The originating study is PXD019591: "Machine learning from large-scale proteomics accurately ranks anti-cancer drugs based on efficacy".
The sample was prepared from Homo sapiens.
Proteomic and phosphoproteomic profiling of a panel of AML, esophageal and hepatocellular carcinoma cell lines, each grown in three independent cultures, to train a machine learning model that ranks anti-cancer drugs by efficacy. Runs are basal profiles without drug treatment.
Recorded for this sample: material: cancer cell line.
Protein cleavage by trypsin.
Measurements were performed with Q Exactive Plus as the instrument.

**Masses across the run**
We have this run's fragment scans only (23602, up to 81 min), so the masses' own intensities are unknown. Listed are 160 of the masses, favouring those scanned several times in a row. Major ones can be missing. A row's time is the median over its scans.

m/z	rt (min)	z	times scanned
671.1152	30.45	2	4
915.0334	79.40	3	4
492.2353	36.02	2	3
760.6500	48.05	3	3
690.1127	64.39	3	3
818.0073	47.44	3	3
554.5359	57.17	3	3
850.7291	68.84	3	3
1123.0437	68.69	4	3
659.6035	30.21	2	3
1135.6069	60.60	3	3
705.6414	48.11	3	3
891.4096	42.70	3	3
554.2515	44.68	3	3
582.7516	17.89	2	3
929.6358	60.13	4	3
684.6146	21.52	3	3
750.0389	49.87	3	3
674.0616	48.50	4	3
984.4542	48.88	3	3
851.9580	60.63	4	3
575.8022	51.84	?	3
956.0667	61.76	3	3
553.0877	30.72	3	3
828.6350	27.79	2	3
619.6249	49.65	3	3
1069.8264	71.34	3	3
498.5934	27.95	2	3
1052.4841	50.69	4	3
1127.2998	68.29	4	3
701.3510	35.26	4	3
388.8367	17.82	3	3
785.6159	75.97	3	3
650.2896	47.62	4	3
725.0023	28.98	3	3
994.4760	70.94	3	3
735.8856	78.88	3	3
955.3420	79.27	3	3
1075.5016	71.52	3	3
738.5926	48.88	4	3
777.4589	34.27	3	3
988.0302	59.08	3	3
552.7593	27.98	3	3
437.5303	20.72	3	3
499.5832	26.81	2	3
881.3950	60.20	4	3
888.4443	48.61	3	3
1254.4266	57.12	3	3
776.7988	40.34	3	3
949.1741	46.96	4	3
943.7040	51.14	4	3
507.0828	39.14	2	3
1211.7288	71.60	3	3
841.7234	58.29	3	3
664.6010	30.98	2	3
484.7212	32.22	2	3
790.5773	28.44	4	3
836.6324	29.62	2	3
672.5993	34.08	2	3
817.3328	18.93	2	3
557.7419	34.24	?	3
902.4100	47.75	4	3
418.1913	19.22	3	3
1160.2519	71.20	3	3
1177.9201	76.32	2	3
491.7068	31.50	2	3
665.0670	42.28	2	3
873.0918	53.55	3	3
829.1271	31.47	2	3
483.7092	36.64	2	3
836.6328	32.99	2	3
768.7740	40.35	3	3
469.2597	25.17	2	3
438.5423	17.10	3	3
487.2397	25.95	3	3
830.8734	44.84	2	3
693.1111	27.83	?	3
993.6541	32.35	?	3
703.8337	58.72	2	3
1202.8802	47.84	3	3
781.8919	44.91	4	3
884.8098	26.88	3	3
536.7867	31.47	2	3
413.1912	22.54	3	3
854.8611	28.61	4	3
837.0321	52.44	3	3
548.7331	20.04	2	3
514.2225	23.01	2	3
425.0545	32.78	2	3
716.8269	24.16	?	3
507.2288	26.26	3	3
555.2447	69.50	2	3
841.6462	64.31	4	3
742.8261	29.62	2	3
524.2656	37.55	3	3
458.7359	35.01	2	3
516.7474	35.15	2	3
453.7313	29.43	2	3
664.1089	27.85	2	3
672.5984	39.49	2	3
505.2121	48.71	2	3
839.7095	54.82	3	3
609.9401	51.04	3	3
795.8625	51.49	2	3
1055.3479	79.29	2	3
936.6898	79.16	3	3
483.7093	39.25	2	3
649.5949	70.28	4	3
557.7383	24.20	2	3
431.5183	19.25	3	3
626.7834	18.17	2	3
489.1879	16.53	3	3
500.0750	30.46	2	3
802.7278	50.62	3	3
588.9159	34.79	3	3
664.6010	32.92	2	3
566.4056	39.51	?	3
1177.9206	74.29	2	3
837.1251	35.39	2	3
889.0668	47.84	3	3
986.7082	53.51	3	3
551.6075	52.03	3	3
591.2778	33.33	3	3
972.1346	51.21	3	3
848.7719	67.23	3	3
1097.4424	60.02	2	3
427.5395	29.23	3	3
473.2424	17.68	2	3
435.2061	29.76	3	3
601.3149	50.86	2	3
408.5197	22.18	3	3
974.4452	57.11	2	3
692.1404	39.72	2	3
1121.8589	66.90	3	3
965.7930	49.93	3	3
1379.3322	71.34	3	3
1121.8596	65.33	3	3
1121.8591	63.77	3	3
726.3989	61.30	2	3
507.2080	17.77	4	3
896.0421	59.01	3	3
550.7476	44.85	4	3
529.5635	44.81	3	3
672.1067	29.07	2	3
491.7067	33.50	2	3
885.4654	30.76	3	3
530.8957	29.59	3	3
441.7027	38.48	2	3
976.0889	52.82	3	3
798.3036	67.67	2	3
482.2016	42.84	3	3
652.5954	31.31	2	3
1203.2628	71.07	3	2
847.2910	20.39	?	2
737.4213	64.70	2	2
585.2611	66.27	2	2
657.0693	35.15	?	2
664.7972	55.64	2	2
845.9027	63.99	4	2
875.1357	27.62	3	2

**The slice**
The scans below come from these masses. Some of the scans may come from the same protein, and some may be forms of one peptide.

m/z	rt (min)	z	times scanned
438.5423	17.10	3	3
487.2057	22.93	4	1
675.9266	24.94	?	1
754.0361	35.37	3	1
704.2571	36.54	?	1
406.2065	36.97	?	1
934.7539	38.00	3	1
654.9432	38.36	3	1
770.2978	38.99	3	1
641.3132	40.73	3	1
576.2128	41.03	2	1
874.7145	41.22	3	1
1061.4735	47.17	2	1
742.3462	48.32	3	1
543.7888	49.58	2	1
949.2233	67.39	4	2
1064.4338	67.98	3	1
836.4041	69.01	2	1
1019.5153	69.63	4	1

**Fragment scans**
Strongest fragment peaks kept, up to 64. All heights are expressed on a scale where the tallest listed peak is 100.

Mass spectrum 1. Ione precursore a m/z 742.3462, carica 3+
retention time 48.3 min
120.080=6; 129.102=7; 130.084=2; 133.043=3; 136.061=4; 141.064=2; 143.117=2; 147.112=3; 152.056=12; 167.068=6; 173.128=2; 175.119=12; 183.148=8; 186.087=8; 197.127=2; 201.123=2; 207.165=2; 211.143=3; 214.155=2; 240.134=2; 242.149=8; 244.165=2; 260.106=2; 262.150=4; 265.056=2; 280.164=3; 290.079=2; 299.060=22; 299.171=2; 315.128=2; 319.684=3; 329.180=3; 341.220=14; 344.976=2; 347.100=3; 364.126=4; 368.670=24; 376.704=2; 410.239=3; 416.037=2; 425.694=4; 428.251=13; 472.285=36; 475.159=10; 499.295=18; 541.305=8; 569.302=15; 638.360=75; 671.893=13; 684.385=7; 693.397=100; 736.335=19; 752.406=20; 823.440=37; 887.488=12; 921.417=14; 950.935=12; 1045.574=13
Assigned peaks:
175.119  y1
262.150  y2
472.285  y4
736.335  y6
368.670  y6++
425.694  y7++
921.417  y8
242.149  b3
329.180  b4
541.305  y5-H3PO4
638.360  y6-H3PO4
319.684  y6-H3PO4++
752.406  y7-H3PO4
376.704  y7-H3PO4++
823.440  y8-H3PO4
214.155  a3
173.128  int(IS-CO)
183.148  int(PI-CO)
186.087  int(GQ)
201.123  int(IS)
211.143  int(PI)
260.106  int(VC[Carbamidomethyl])
265.056  int(PS[Phospho])
290.079  int(C[Carbamidomethyl]E)
299.171  int(GQI)
315.128  int(EGQ)
347.100  int(C[Carbamidomethyl]EG)
475.159  int(C[Carbamidomethyl]EGQ)
133.043  C(cam) immonium
Best hit: AGISTTSVC[Carbamidomethyl]EGQIANPS[Phospho]PISR
How sure: 90%

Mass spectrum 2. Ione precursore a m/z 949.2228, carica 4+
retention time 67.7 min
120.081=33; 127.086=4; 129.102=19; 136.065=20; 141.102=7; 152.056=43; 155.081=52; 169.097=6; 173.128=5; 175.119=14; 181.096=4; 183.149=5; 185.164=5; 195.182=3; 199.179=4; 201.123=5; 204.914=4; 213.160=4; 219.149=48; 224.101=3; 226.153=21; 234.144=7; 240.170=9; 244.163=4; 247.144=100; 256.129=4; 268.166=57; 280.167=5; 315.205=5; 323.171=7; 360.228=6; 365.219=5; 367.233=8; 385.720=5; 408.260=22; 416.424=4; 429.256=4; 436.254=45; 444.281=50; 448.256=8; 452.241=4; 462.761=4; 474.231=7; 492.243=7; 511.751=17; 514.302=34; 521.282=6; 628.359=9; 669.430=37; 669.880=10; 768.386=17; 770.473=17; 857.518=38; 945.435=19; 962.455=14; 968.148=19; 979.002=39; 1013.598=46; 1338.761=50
Assigned peaks:
234.144  y2
444.281  y4
669.430  y6
770.473  y7
429.256  y8++
1013.598  y10
1338.761  y13
669.880  y13++
979.002  y18++
768.386  y21+++
247.144  b2
360.228  b3
514.302  b5
129.102  y1-H2O
219.149  a2
127.086  int(PG-CO)
141.102  int(PA-CO)
155.081  int(PG)
169.097  int(PA)
173.128  int(LS-CO)
201.123  int(LS)
226.153  int(PK)
268.166  int(IPG)
365.219  int(PGLP)
436.254  int(PGLPA)
120.081  F immonium
Best hit: VFIPGLPAPS[Phospho]LTMSNTMPRPST[Phospho]PLDGVSTPKPLSK
How sure: 20%
Other possibilities: VFIPGLPAPSLTMS[Phospho]NTMPRPST[Phospho]PLDGVSTPKPLSK (confidence 15%); VFIPGLPAPSLT[Phospho]MSNTMPRPST[Phospho]PLDGVSTPKPLSK (confidence 10%); VFIPGLPAPS[Phospho]LTMSNTMPRPS[Phospho]TPLDGVSTPKPLSK (confidence 10%)

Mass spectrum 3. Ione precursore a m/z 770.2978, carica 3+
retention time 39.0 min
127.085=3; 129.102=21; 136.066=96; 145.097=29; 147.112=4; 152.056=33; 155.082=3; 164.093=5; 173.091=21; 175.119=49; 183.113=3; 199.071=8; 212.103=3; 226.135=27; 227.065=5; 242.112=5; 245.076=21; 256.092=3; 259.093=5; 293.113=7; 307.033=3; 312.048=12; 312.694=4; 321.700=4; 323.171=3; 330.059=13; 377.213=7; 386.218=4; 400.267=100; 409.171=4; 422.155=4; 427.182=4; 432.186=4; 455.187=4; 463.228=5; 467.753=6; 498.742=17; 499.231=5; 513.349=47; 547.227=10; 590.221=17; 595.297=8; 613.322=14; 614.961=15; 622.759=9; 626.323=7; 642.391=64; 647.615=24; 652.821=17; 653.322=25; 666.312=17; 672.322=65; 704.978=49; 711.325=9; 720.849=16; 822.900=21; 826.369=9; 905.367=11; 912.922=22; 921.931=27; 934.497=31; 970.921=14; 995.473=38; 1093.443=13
Assigned peaks:
175.119  y1
400.267  y3
513.349  y4
642.391  y5
321.700  y5++
386.218  y6++
934.497  y7
467.753  y7++
173.091  b2
312.694  y5-H2O++
377.213  y6-H2O++
595.297  y10-H3PO4++
155.082  b2-H2O
242.112  b3-H3PO4
145.097  a2
422.155  int(EYE)
Best hit: TAS[Phospho]ETRS[Phospho]EGS[Phospho]EYEEIPKR
How sure: 55%
Other possibilities: TAS[Phospho]ET[Phospho]RSEGS[Phospho]EYEEIPKR (confidence 25%); TASET[Phospho]RS[Phospho]EGS[Phospho]EYEEIPKR (confidence 5%)

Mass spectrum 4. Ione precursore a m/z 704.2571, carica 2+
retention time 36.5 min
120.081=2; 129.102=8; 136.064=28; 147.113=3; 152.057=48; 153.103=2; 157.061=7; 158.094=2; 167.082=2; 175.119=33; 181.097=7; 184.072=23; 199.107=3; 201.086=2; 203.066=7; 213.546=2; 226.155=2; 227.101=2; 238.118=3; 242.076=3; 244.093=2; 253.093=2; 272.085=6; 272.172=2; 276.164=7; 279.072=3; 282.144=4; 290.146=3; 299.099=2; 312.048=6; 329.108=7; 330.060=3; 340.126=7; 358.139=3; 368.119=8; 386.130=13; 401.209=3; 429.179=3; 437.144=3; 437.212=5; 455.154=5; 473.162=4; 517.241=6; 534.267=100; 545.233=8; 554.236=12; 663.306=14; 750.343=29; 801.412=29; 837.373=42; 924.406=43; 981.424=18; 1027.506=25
Assigned peaks:
175.119  y1
290.146  y2
437.212  y3
534.267  y4
663.306  y5
750.343  y6
837.373  y7
924.406  y8
981.424  y9
203.066  b2
158.094  y1-NH3
517.241  y4-NH3
554.236  y11-H3PO4++
272.085  b3-H3PO4
329.108  b4-H3PO4
386.130  b5-H3PO4
473.162  b6-H3PO4
199.107  int(EP-CO)
227.101  int(EP)
120.081  F immonium
Best hit: SDS[Phospho]GGSSSEPFDR
How sure: 99%

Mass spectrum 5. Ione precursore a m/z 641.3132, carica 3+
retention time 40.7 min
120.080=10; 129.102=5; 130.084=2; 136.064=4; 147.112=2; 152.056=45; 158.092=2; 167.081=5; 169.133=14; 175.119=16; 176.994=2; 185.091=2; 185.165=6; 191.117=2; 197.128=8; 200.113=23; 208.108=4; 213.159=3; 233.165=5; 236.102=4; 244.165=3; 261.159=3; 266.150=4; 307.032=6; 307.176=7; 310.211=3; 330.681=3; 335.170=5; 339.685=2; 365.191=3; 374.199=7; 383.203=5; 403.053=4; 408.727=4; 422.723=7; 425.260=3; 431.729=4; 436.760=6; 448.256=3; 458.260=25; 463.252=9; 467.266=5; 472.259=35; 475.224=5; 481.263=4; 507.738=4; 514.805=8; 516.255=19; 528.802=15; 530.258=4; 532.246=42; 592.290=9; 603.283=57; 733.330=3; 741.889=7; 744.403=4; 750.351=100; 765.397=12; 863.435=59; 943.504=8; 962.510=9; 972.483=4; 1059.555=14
Assigned peaks:
175.119  y1
472.259  y4
603.283  y5
750.351  y6
863.435  y7
530.258  b8++
158.092  y1-NH3
733.330  y6-NH3
233.165  int(LF-CO)
261.159  int(LF)
120.080  F immonium
Best hit: QIEEM[Oxidation]QRQLFMEPAR
How sure: 85%

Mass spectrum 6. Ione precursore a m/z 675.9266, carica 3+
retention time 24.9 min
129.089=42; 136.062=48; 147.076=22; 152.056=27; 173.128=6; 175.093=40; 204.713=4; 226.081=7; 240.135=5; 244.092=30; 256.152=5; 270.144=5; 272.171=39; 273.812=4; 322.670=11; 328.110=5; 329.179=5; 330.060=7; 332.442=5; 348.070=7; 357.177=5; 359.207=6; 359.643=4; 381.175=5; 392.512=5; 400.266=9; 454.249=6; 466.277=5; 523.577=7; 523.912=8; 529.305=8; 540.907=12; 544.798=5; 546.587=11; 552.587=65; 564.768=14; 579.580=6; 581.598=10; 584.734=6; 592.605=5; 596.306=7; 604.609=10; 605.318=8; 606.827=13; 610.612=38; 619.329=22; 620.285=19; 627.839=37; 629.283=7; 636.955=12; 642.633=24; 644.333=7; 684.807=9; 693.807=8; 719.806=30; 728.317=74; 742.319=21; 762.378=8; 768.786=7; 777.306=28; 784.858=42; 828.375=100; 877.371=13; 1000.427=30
Assigned peaks:
272.171  y2
400.266  y3
529.305  y4
644.333  y5
322.670  y5++
256.152  y4-H2O++
828.375  y7-H3PO4
1000.427  y9-H3PO4
564.768  y10-H3PO4++
629.283  y11-H3PO4++
693.807  y12-H3PO4++
777.306  y13-H3PO4++
877.371  y15-H3PO4++
244.092  b3-H2O
357.177  b4-H2O
147.076  a2
Best hit: SSSIS[Phospho]EEKGDS[Phospho]DDEKPR
How sure: 90%

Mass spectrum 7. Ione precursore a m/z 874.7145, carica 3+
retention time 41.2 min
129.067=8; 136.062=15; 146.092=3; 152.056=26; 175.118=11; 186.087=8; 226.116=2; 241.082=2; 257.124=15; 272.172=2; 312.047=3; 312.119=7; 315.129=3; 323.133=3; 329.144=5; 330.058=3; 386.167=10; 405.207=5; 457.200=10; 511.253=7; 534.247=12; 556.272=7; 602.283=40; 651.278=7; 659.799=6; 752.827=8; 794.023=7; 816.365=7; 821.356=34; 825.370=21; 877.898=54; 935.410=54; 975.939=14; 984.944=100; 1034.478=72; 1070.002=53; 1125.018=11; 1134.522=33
Assigned peaks:
175.118  y1
405.207  y3
534.247  y4
651.278  y10++
129.067  b2
257.124  b3
386.167  b4
457.200  b5
556.272  b6
602.283  y10-H3PO4++
659.799  y11-H3PO4++
752.827  y13-H3PO4++
821.356  y14-H3PO4++
877.898  y15-H3PO4++
935.410  y16-H3PO4++
984.944  y17-H3PO4++
1034.478  y18-H3PO4++
1070.002  y19-H3PO4++
1134.522  y20-H3PO4++
186.087  int(GQ)
315.129  int(GQE)
329.144  int(QEA)
Best hit: AGQEAVVDLHADDSRIS[Phospho]EDETER
How sure: 90%
Other possibilities: AGQEAVVDLHADDS[Phospho]RISEDETER (confidence 10%)

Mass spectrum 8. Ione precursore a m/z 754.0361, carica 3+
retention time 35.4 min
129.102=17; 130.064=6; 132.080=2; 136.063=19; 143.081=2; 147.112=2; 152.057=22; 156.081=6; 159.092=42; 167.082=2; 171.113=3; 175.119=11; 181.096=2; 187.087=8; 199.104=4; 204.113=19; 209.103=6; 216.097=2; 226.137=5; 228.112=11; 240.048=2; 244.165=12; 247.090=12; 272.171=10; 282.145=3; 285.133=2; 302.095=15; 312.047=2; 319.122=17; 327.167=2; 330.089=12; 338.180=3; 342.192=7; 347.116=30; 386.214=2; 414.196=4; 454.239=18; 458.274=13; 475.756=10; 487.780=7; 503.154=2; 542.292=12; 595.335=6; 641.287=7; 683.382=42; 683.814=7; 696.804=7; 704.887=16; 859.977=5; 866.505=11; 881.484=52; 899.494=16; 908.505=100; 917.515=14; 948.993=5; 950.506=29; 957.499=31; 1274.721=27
Assigned peaks:
175.119  y1
272.171  y2
386.214  y3
683.382  y6
342.192  y6++
881.484  y8
957.499  y17++
347.116  b2
950.506  y9-H3PO4
475.756  y9-H3PO4++
1274.721  y12-H3PO4
859.977  y16-H3PO4++
908.505  y17-H3PO4++
319.122  a2
216.097  int(TN)
414.196  int(PTTN)
542.292  int(PTTNK)
159.092  W immonium
Best hit: WC[Carbamidomethyl]PTTNKPVKS[Phospho]PTPTVNPR
How sure: 99%

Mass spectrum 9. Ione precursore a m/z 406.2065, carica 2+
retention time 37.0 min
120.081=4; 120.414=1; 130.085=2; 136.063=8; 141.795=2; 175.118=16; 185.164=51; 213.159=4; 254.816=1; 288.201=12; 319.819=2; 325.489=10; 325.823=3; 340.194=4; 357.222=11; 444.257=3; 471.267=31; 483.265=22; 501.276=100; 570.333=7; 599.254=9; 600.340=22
Assigned peaks:
175.118  y1
288.201  y2
599.254  y5
213.159  b2
444.257  y4-H3PO4
501.276  y5-H3PO4
600.340  y6-H3PO4
185.164  a2
357.222  prec-H3PO4++
Best hit: LVGSS[Phospho]LR
How sure: 75%
Other possibilities: LVGS[Phospho]SLR (confidence 15%)

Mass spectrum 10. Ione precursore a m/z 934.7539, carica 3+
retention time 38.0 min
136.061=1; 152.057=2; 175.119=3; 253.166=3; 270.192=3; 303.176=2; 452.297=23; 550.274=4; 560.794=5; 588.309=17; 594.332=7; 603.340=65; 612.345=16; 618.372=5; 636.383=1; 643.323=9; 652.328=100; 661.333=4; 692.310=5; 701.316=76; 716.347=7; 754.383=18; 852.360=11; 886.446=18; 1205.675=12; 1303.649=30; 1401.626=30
Assigned peaks:
175.119  y1
1401.626  b12
701.316  b12++
1303.649  y12-H3PO4
652.328  y12-H3PO4++
692.310  b12-H2O++
Best hit: RTIC[Carbamidomethyl]TFDSSGFESMS[Phospho]PIKETVSSR
How sure: 15%
Other possibilities: RTIC[Carbamidomethyl]TFDSSGFESMSPIKETVS[Phospho]SR (confidence 5%); RTIC[Carbamidomethyl]TFDSSGFESMSPIKETVSS[Phospho]R (confidence 5%); RTIC[Carbamidomethyl]TFDS[Phospho]SGFESMSPIKETVSSR (confidence 5%)

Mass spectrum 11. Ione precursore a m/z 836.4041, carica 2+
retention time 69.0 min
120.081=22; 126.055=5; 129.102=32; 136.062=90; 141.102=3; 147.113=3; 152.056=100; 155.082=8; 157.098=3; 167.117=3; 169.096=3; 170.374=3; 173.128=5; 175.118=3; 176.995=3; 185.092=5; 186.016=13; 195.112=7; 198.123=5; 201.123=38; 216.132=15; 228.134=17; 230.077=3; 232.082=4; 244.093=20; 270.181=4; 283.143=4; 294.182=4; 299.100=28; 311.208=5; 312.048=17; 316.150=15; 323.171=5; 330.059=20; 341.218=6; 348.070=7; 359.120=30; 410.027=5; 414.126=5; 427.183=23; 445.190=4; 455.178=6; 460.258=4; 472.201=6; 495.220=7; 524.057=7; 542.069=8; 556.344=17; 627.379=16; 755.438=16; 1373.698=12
Assigned peaks:
186.016  y1
299.100  y2
414.126  y3
216.132  b2
556.344  b5
627.379  b6
755.438  b7
1373.698  b12
201.123  y2-H3PO4
316.150  y3-H3PO4
445.190  y4-H3PO4
198.123  b2-H2O
311.208  b3-H2O
341.218  int(LNL)
359.120  int(NED)
472.201  int(LNED)
120.081  F immonium
Best hit: SKLNLAQFLNEDLS[Phospho]
How sure: 99%

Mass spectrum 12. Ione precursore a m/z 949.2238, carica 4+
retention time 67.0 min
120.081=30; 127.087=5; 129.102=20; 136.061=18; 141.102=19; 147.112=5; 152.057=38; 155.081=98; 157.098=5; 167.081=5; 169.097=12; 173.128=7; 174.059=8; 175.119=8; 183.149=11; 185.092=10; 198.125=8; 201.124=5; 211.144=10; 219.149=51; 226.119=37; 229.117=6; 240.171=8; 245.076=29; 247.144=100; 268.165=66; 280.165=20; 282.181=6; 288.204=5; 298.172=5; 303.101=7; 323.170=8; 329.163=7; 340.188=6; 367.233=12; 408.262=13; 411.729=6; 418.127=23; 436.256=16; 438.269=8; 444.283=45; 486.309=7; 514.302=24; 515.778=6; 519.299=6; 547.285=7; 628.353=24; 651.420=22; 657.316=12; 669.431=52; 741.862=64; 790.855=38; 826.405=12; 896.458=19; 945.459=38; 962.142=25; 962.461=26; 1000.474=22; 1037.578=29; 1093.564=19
Assigned peaks: none made
Best hit: no peptide assigned

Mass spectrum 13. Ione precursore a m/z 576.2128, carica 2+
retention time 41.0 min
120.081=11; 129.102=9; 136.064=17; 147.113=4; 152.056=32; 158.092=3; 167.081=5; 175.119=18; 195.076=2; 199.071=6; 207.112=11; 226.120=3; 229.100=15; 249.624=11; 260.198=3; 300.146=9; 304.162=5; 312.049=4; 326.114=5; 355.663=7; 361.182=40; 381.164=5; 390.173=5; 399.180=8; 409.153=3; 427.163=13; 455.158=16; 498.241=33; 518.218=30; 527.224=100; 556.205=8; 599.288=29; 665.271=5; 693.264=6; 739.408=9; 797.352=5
Assigned peaks:
175.119  y1
304.162  y2
361.182  y3
693.264  y6
158.092  y1-NH3
527.224  prec-H3PO4++
Best hit: KS[Phospho]YDC[Carbamidomethyl]GGER
How sure: 50%
Other possibilities: KSY[Phospho]DC[Carbamidomethyl]GGER (confidence 50%)

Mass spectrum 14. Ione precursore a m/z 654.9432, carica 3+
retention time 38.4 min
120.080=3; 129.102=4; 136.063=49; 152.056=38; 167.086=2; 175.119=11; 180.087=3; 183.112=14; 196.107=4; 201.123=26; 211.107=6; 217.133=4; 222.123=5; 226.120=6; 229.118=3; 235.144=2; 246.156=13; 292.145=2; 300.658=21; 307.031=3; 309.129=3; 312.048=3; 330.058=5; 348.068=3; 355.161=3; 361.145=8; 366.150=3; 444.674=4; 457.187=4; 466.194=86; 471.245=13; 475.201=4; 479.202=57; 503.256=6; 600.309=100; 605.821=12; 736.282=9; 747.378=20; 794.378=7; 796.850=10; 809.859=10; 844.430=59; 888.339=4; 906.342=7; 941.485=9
Assigned peaks:
175.119  y1
246.156  y2
503.256  y4
600.309  y5
300.658  y5++
747.378  y6
844.430  y7
941.485  y8
471.245  y8++
229.118  b2
292.145  y5-NH3++
211.107  b2-H2O
736.282  b8-H2O
201.123  a2
226.120  int(PQ)
309.129  int(GGGH)
355.161  int(PQE)
120.080  F immonium
Best hit: EVGGGHGC[Carbamidomethyl]TS[Phospho]PPFPQEAR
How sure: 75%
Other possibilities: EVGGGHGC[Carbamidomethyl]T[Phospho]SPPFPQEAR (confidence 15%)

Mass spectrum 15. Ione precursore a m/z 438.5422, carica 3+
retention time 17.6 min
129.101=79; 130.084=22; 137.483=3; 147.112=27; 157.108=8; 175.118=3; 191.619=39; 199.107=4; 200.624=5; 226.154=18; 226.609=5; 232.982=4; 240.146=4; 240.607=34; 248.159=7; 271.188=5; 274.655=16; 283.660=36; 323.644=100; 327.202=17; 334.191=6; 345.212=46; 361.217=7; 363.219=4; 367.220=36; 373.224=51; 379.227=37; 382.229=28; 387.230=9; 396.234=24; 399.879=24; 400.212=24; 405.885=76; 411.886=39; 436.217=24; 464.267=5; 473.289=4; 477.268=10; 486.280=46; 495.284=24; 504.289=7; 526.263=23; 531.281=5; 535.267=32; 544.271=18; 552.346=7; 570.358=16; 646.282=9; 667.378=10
Assigned peaks:
147.112  y1
248.159  y2
345.212  y3
570.358  y5
157.108  b2++
240.607  b3++
129.101  y1-H2O
130.084  y1-NH3
327.202  y3-H2O
552.346  y5-H2O
382.229  b3-H3PO4
191.619  b3-H3PO4++
240.146  b4-H3PO4++
646.282  b5-H3PO4
323.644  b5-H3PO4++
436.217  b7-H3PO4++
535.267  b9-H3PO4++
405.885  prec-H3PO4+++
199.107  int(PT)
226.154  int(PK)
Best hit: RRS[Phospho]PS[Phospho]PKPTK
How sure: 99%

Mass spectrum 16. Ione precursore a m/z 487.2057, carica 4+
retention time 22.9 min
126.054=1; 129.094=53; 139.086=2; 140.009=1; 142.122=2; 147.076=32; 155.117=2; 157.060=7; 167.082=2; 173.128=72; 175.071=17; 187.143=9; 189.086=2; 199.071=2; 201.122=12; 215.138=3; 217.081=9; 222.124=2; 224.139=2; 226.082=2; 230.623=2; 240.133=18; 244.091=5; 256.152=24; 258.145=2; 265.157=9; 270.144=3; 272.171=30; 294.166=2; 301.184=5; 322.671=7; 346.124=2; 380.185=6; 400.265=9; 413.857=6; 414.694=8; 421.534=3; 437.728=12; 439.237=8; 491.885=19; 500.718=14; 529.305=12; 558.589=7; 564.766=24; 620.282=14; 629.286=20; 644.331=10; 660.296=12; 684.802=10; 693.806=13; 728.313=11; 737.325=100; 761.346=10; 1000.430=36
Against scan 6, the neutral mass is about 79.96 Da lighter. Recurring here: that scan's y2, y3, y4, y5 and y5++.
Assigned peaks:
272.171  y2
400.265  y3
529.305  y4
265.157  y4++
644.331  y5
322.671  y5++
380.185  y6++
175.071  b2
256.152  y4-H2O++
414.694  y7-H3PO4++
1000.430  y9-H3PO4
500.718  y9-H3PO4++
564.766  y10-H3PO4++
629.286  y11-H3PO4++
693.806  y12-H3PO4++
737.325  y13-H3PO4++
157.060  b2-H2O
244.091  b3-H2O
147.076  a2
173.128  int(SI-CO)
189.086  int(SE-CO)
199.071  int(SE-H2O)
201.122  int(SI)
217.081  int(SE)
240.133  int(EK-H2O)
258.145  int(EK)
346.124  int(SEE)
Best hit: SSSISEEKGDS[Phospho]DDEKPR
How sure: 99%

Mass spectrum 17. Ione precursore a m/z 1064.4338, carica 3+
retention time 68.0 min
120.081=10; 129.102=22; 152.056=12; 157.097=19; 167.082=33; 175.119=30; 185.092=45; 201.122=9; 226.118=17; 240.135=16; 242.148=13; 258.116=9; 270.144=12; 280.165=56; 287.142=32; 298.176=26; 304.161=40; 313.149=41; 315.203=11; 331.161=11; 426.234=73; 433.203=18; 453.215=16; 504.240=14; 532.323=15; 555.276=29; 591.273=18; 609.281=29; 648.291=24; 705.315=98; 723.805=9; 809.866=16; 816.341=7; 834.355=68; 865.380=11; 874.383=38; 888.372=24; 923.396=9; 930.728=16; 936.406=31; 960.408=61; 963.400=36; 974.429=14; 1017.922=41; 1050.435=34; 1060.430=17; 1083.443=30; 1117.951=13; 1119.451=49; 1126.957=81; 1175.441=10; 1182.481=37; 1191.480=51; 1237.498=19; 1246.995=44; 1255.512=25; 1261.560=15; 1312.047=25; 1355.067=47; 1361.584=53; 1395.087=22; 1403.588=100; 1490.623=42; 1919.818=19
Assigned peaks:
175.119  y1
304.161  y2
433.203  y3
504.240  y4
591.273  y5
648.291  y6
705.315  y7
834.355  y8
963.400  y9
1050.435  y10
287.142  b2
816.341  y8-H2O
1119.451  y11-H3PO4
1361.584  y13-H3PO4
1490.623  y14-H3PO4
809.866  y15-H3PO4++
874.383  y16-H3PO4++
1919.818  y18-H3PO4
960.408  y18-H3PO4++
1017.922  y19-H3PO4++
1083.443  y20-H3PO4++
1126.957  y21-H3PO4++
1191.480  y22-H3PO4++
1255.512  y23-H3PO4++
1312.047  y24-H3PO4++
453.215  b4-H2O
157.097  int(PS-CO)
167.082  int(PS-H2O)
185.092  int(PS)
201.122  int(SL)
242.148  int(LQ)
280.165  int(LPS-H2O)
298.176  int(LPS)
426.234  int(PSLQ)
555.276  int(PSLQE)
Best hit: [Acetyl]-MLPSLQESMDGDEKELES[Phospho]SEEGGSAEER
How sure: 95%

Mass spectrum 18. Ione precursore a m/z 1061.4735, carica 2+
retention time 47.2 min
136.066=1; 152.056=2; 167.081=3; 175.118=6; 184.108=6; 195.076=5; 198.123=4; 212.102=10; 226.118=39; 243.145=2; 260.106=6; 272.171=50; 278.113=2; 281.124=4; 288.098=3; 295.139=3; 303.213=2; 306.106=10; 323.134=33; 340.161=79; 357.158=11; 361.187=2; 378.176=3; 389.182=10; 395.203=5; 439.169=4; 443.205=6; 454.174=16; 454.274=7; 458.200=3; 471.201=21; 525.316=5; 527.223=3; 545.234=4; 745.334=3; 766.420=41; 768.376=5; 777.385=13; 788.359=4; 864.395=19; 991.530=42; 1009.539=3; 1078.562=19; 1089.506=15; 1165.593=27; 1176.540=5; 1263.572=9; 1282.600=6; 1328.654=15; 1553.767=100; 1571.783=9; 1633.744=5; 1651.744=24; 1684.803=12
Assigned peaks:
175.118  y1
272.171  y2
439.169  y3
864.395  y8
1089.506  y10
1176.540  y11
1263.572  y12
1651.744  y15
212.102  b2
340.161  b3
471.201  b4
454.274  y4-H3PO4
525.316  y5-H3PO4
766.420  y8-H3PO4
991.530  y10-H3PO4
1078.562  y11-H3PO4
1165.593  y12-H3PO4
1328.654  y13-H3PO4
1553.767  y15-H3PO4
1633.744  y15-H2O
777.385  y15-H3PO4++
1684.803  y16-H3PO4
195.076  b2-NH3
323.134  b3-NH3
454.174  b4-NH3
184.108  a2
443.205  a4
198.123  int(PQ-CO)
226.118  int(PQ)
260.106  int(QM)
357.158  int(PQM)
389.182  int(PQY)
745.334  int(PQMPQY)
Best hit: NPQMPQYSSPQPGSALS[Phospho]PR
How sure: 99%

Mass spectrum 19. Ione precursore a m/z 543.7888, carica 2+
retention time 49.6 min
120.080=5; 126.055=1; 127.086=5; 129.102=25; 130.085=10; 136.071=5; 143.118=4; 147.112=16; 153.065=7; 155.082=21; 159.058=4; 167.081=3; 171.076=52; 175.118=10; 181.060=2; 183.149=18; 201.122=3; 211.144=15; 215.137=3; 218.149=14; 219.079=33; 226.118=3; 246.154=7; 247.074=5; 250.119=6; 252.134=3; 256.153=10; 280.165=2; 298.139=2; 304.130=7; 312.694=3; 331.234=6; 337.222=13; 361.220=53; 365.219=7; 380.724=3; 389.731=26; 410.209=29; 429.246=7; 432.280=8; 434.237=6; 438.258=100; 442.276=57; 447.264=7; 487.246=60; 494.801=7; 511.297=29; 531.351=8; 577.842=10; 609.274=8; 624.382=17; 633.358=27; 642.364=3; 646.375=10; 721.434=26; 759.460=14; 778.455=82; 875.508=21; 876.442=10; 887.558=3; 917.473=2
Assigned peaks:
175.118  y1
246.154  y2
442.276  y4
609.274  y5
410.209  y7++
487.246  y9++
211.144  b2
365.219  b4
511.297  y5-H3PO4
256.153  y5-H3PO4++
624.382  y6-H3PO4
312.694  y6-H3PO4++
721.434  y7-H3PO4
361.220  y7-H3PO4++
778.455  y8-H3PO4
389.731  y8-H3PO4++
875.508  y9-H3PO4
438.258  y9-H3PO4++
183.149  a2
337.222  a4
494.801  prec-H3PO4++
127.086  int(PG-CO)
155.082  int(PG)
252.134  int(PGP)
Best hit: IPGPLS[Phospho]PVAR
How sure: 99%

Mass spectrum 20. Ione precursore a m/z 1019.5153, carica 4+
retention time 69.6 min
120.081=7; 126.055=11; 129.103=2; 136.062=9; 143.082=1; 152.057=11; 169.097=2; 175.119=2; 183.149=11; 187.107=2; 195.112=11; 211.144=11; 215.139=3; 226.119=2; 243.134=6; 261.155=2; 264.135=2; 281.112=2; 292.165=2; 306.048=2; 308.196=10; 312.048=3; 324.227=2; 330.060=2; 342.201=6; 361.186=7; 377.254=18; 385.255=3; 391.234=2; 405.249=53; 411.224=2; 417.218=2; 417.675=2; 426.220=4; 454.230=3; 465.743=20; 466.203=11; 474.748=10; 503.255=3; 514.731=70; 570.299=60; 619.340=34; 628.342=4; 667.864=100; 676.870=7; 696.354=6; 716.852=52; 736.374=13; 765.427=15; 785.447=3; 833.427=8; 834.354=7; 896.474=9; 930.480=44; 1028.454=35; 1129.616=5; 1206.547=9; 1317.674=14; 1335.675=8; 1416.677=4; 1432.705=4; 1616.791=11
Assigned peaks:
175.119  y1
570.299  y6
834.354  y8
417.675  y8++
466.203  y9++
1028.454  y10
514.731  y10++
1432.705  y14
716.852  y14++
243.134  b2
342.201  b3
736.374  y8-H3PO4
833.427  y9-H3PO4
417.218  y9-H3PO4++
930.480  y10-H3PO4
465.743  y10-H3PO4++
619.340  y13-H3PO4++
667.864  y14-H3PO4++
411.224  b4-H2O
896.474  b9-H2O
215.139  a2
169.097  int(AP)
183.149  int(PL-CO)
187.107  int(VS)
195.112  int(PP)
211.144  int(PL)
226.119  int(PGA)
292.165  int(PPP)
308.196  int(LPP)
324.227  int(PLL)
405.249  int(LPPP)
Best hit: LEVSVDGLTLSPDPEERPGAEGAPLLPPPLPPPS[Phospho]PPGSGR
How sure: 60%

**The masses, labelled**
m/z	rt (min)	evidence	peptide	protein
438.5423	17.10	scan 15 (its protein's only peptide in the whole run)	RRS[Phospho]PS[Phospho]PKPTK	RNPS1 (rests on one peptide)
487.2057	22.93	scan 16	SSSISEEKGDS[Phospho]DDEKPR	ACIN1
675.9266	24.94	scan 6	SSSIS[Phospho]EEKGDS[Phospho]DDEKPR	ACIN1
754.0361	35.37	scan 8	WC[Carbamidomethyl]PTTNKPVKS[Phospho]PTPTVNPR	BBX
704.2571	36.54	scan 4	SDS[Phospho]GGSSSEPFDR	PRRC2A
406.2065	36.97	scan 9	LVGSS[Phospho]LR (site uncertain)	SH3BP1
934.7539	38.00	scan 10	RTIC[Carbamidomethyl]TFDSSGFESMS[Phospho]PIKETVSSR (only a guess)	CDCA2, if the peptide is right
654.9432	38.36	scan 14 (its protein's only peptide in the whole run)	EVGGGHGC[Carbamidomethyl]TS[Phospho]PPFPQEAR (site uncertain)	LIN28B (rests on one peptide)
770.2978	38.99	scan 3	TAS[Phospho]ETRS[Phospho]EGS[Phospho]EYEEIPKR (site uncertain)	PRRC2A
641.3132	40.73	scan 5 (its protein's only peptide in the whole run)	QIEEM[Oxidation]QRQLFMEPAR	EXT2 (rests on one peptide)
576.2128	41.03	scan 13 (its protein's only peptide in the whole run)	KS[Phospho]YDC[Carbamidomethyl]GGER (site uncertain)	IZUMO1 (rests on one peptide)
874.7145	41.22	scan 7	AGQEAVVDLHADDSRIS[Phospho]EDETER (site uncertain)	ACIN1
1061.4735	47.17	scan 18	NPQMPQYSSPQPGSALS[Phospho]PR	ARID1A
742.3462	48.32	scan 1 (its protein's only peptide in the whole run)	AGISTTSVC[Carbamidomethyl]EGQIANPS[Phospho]PISR	FAM222B (rests on one peptide)
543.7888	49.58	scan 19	IPGPLS[Phospho]PVAR	PRRC2A
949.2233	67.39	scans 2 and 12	VFIPGLPAPS[Phospho]LTMSNTMPRPST[Phospho]PLDGVSTPKPLSK (only a guess)	ANAPC1, if the peptide is right
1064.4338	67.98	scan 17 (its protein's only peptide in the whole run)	[Acetyl]-MLPSLQESMDGDEKELES[Phospho]SEEGGSAEER	C17orf75 (rests on one peptide)
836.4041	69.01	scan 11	SKLNLAQFLNEDLS[Phospho]	NCAPG
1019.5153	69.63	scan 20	LEVSVDGLTLSPDPEERPGAEGAPLLPPPLPPPS[Phospho]PPGSGR (uncertain)	ACBD3, if the peptide is right

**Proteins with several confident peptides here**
- Scans 3, 4 and 19: 3 peptides of Protein PRRC2A (PRRC2A, P48634). These scans cover residues 759-771, 1083-1100 and 1214-1223 of its 2157 residues.
- Scans 6, 7 and 16: 2 peptides of Apoptotic chromatin condensation inducer in the nucleus (ACIN1, Q9UKV3). These scans cover residues 206-222 and 882-904 of its 1341 residues.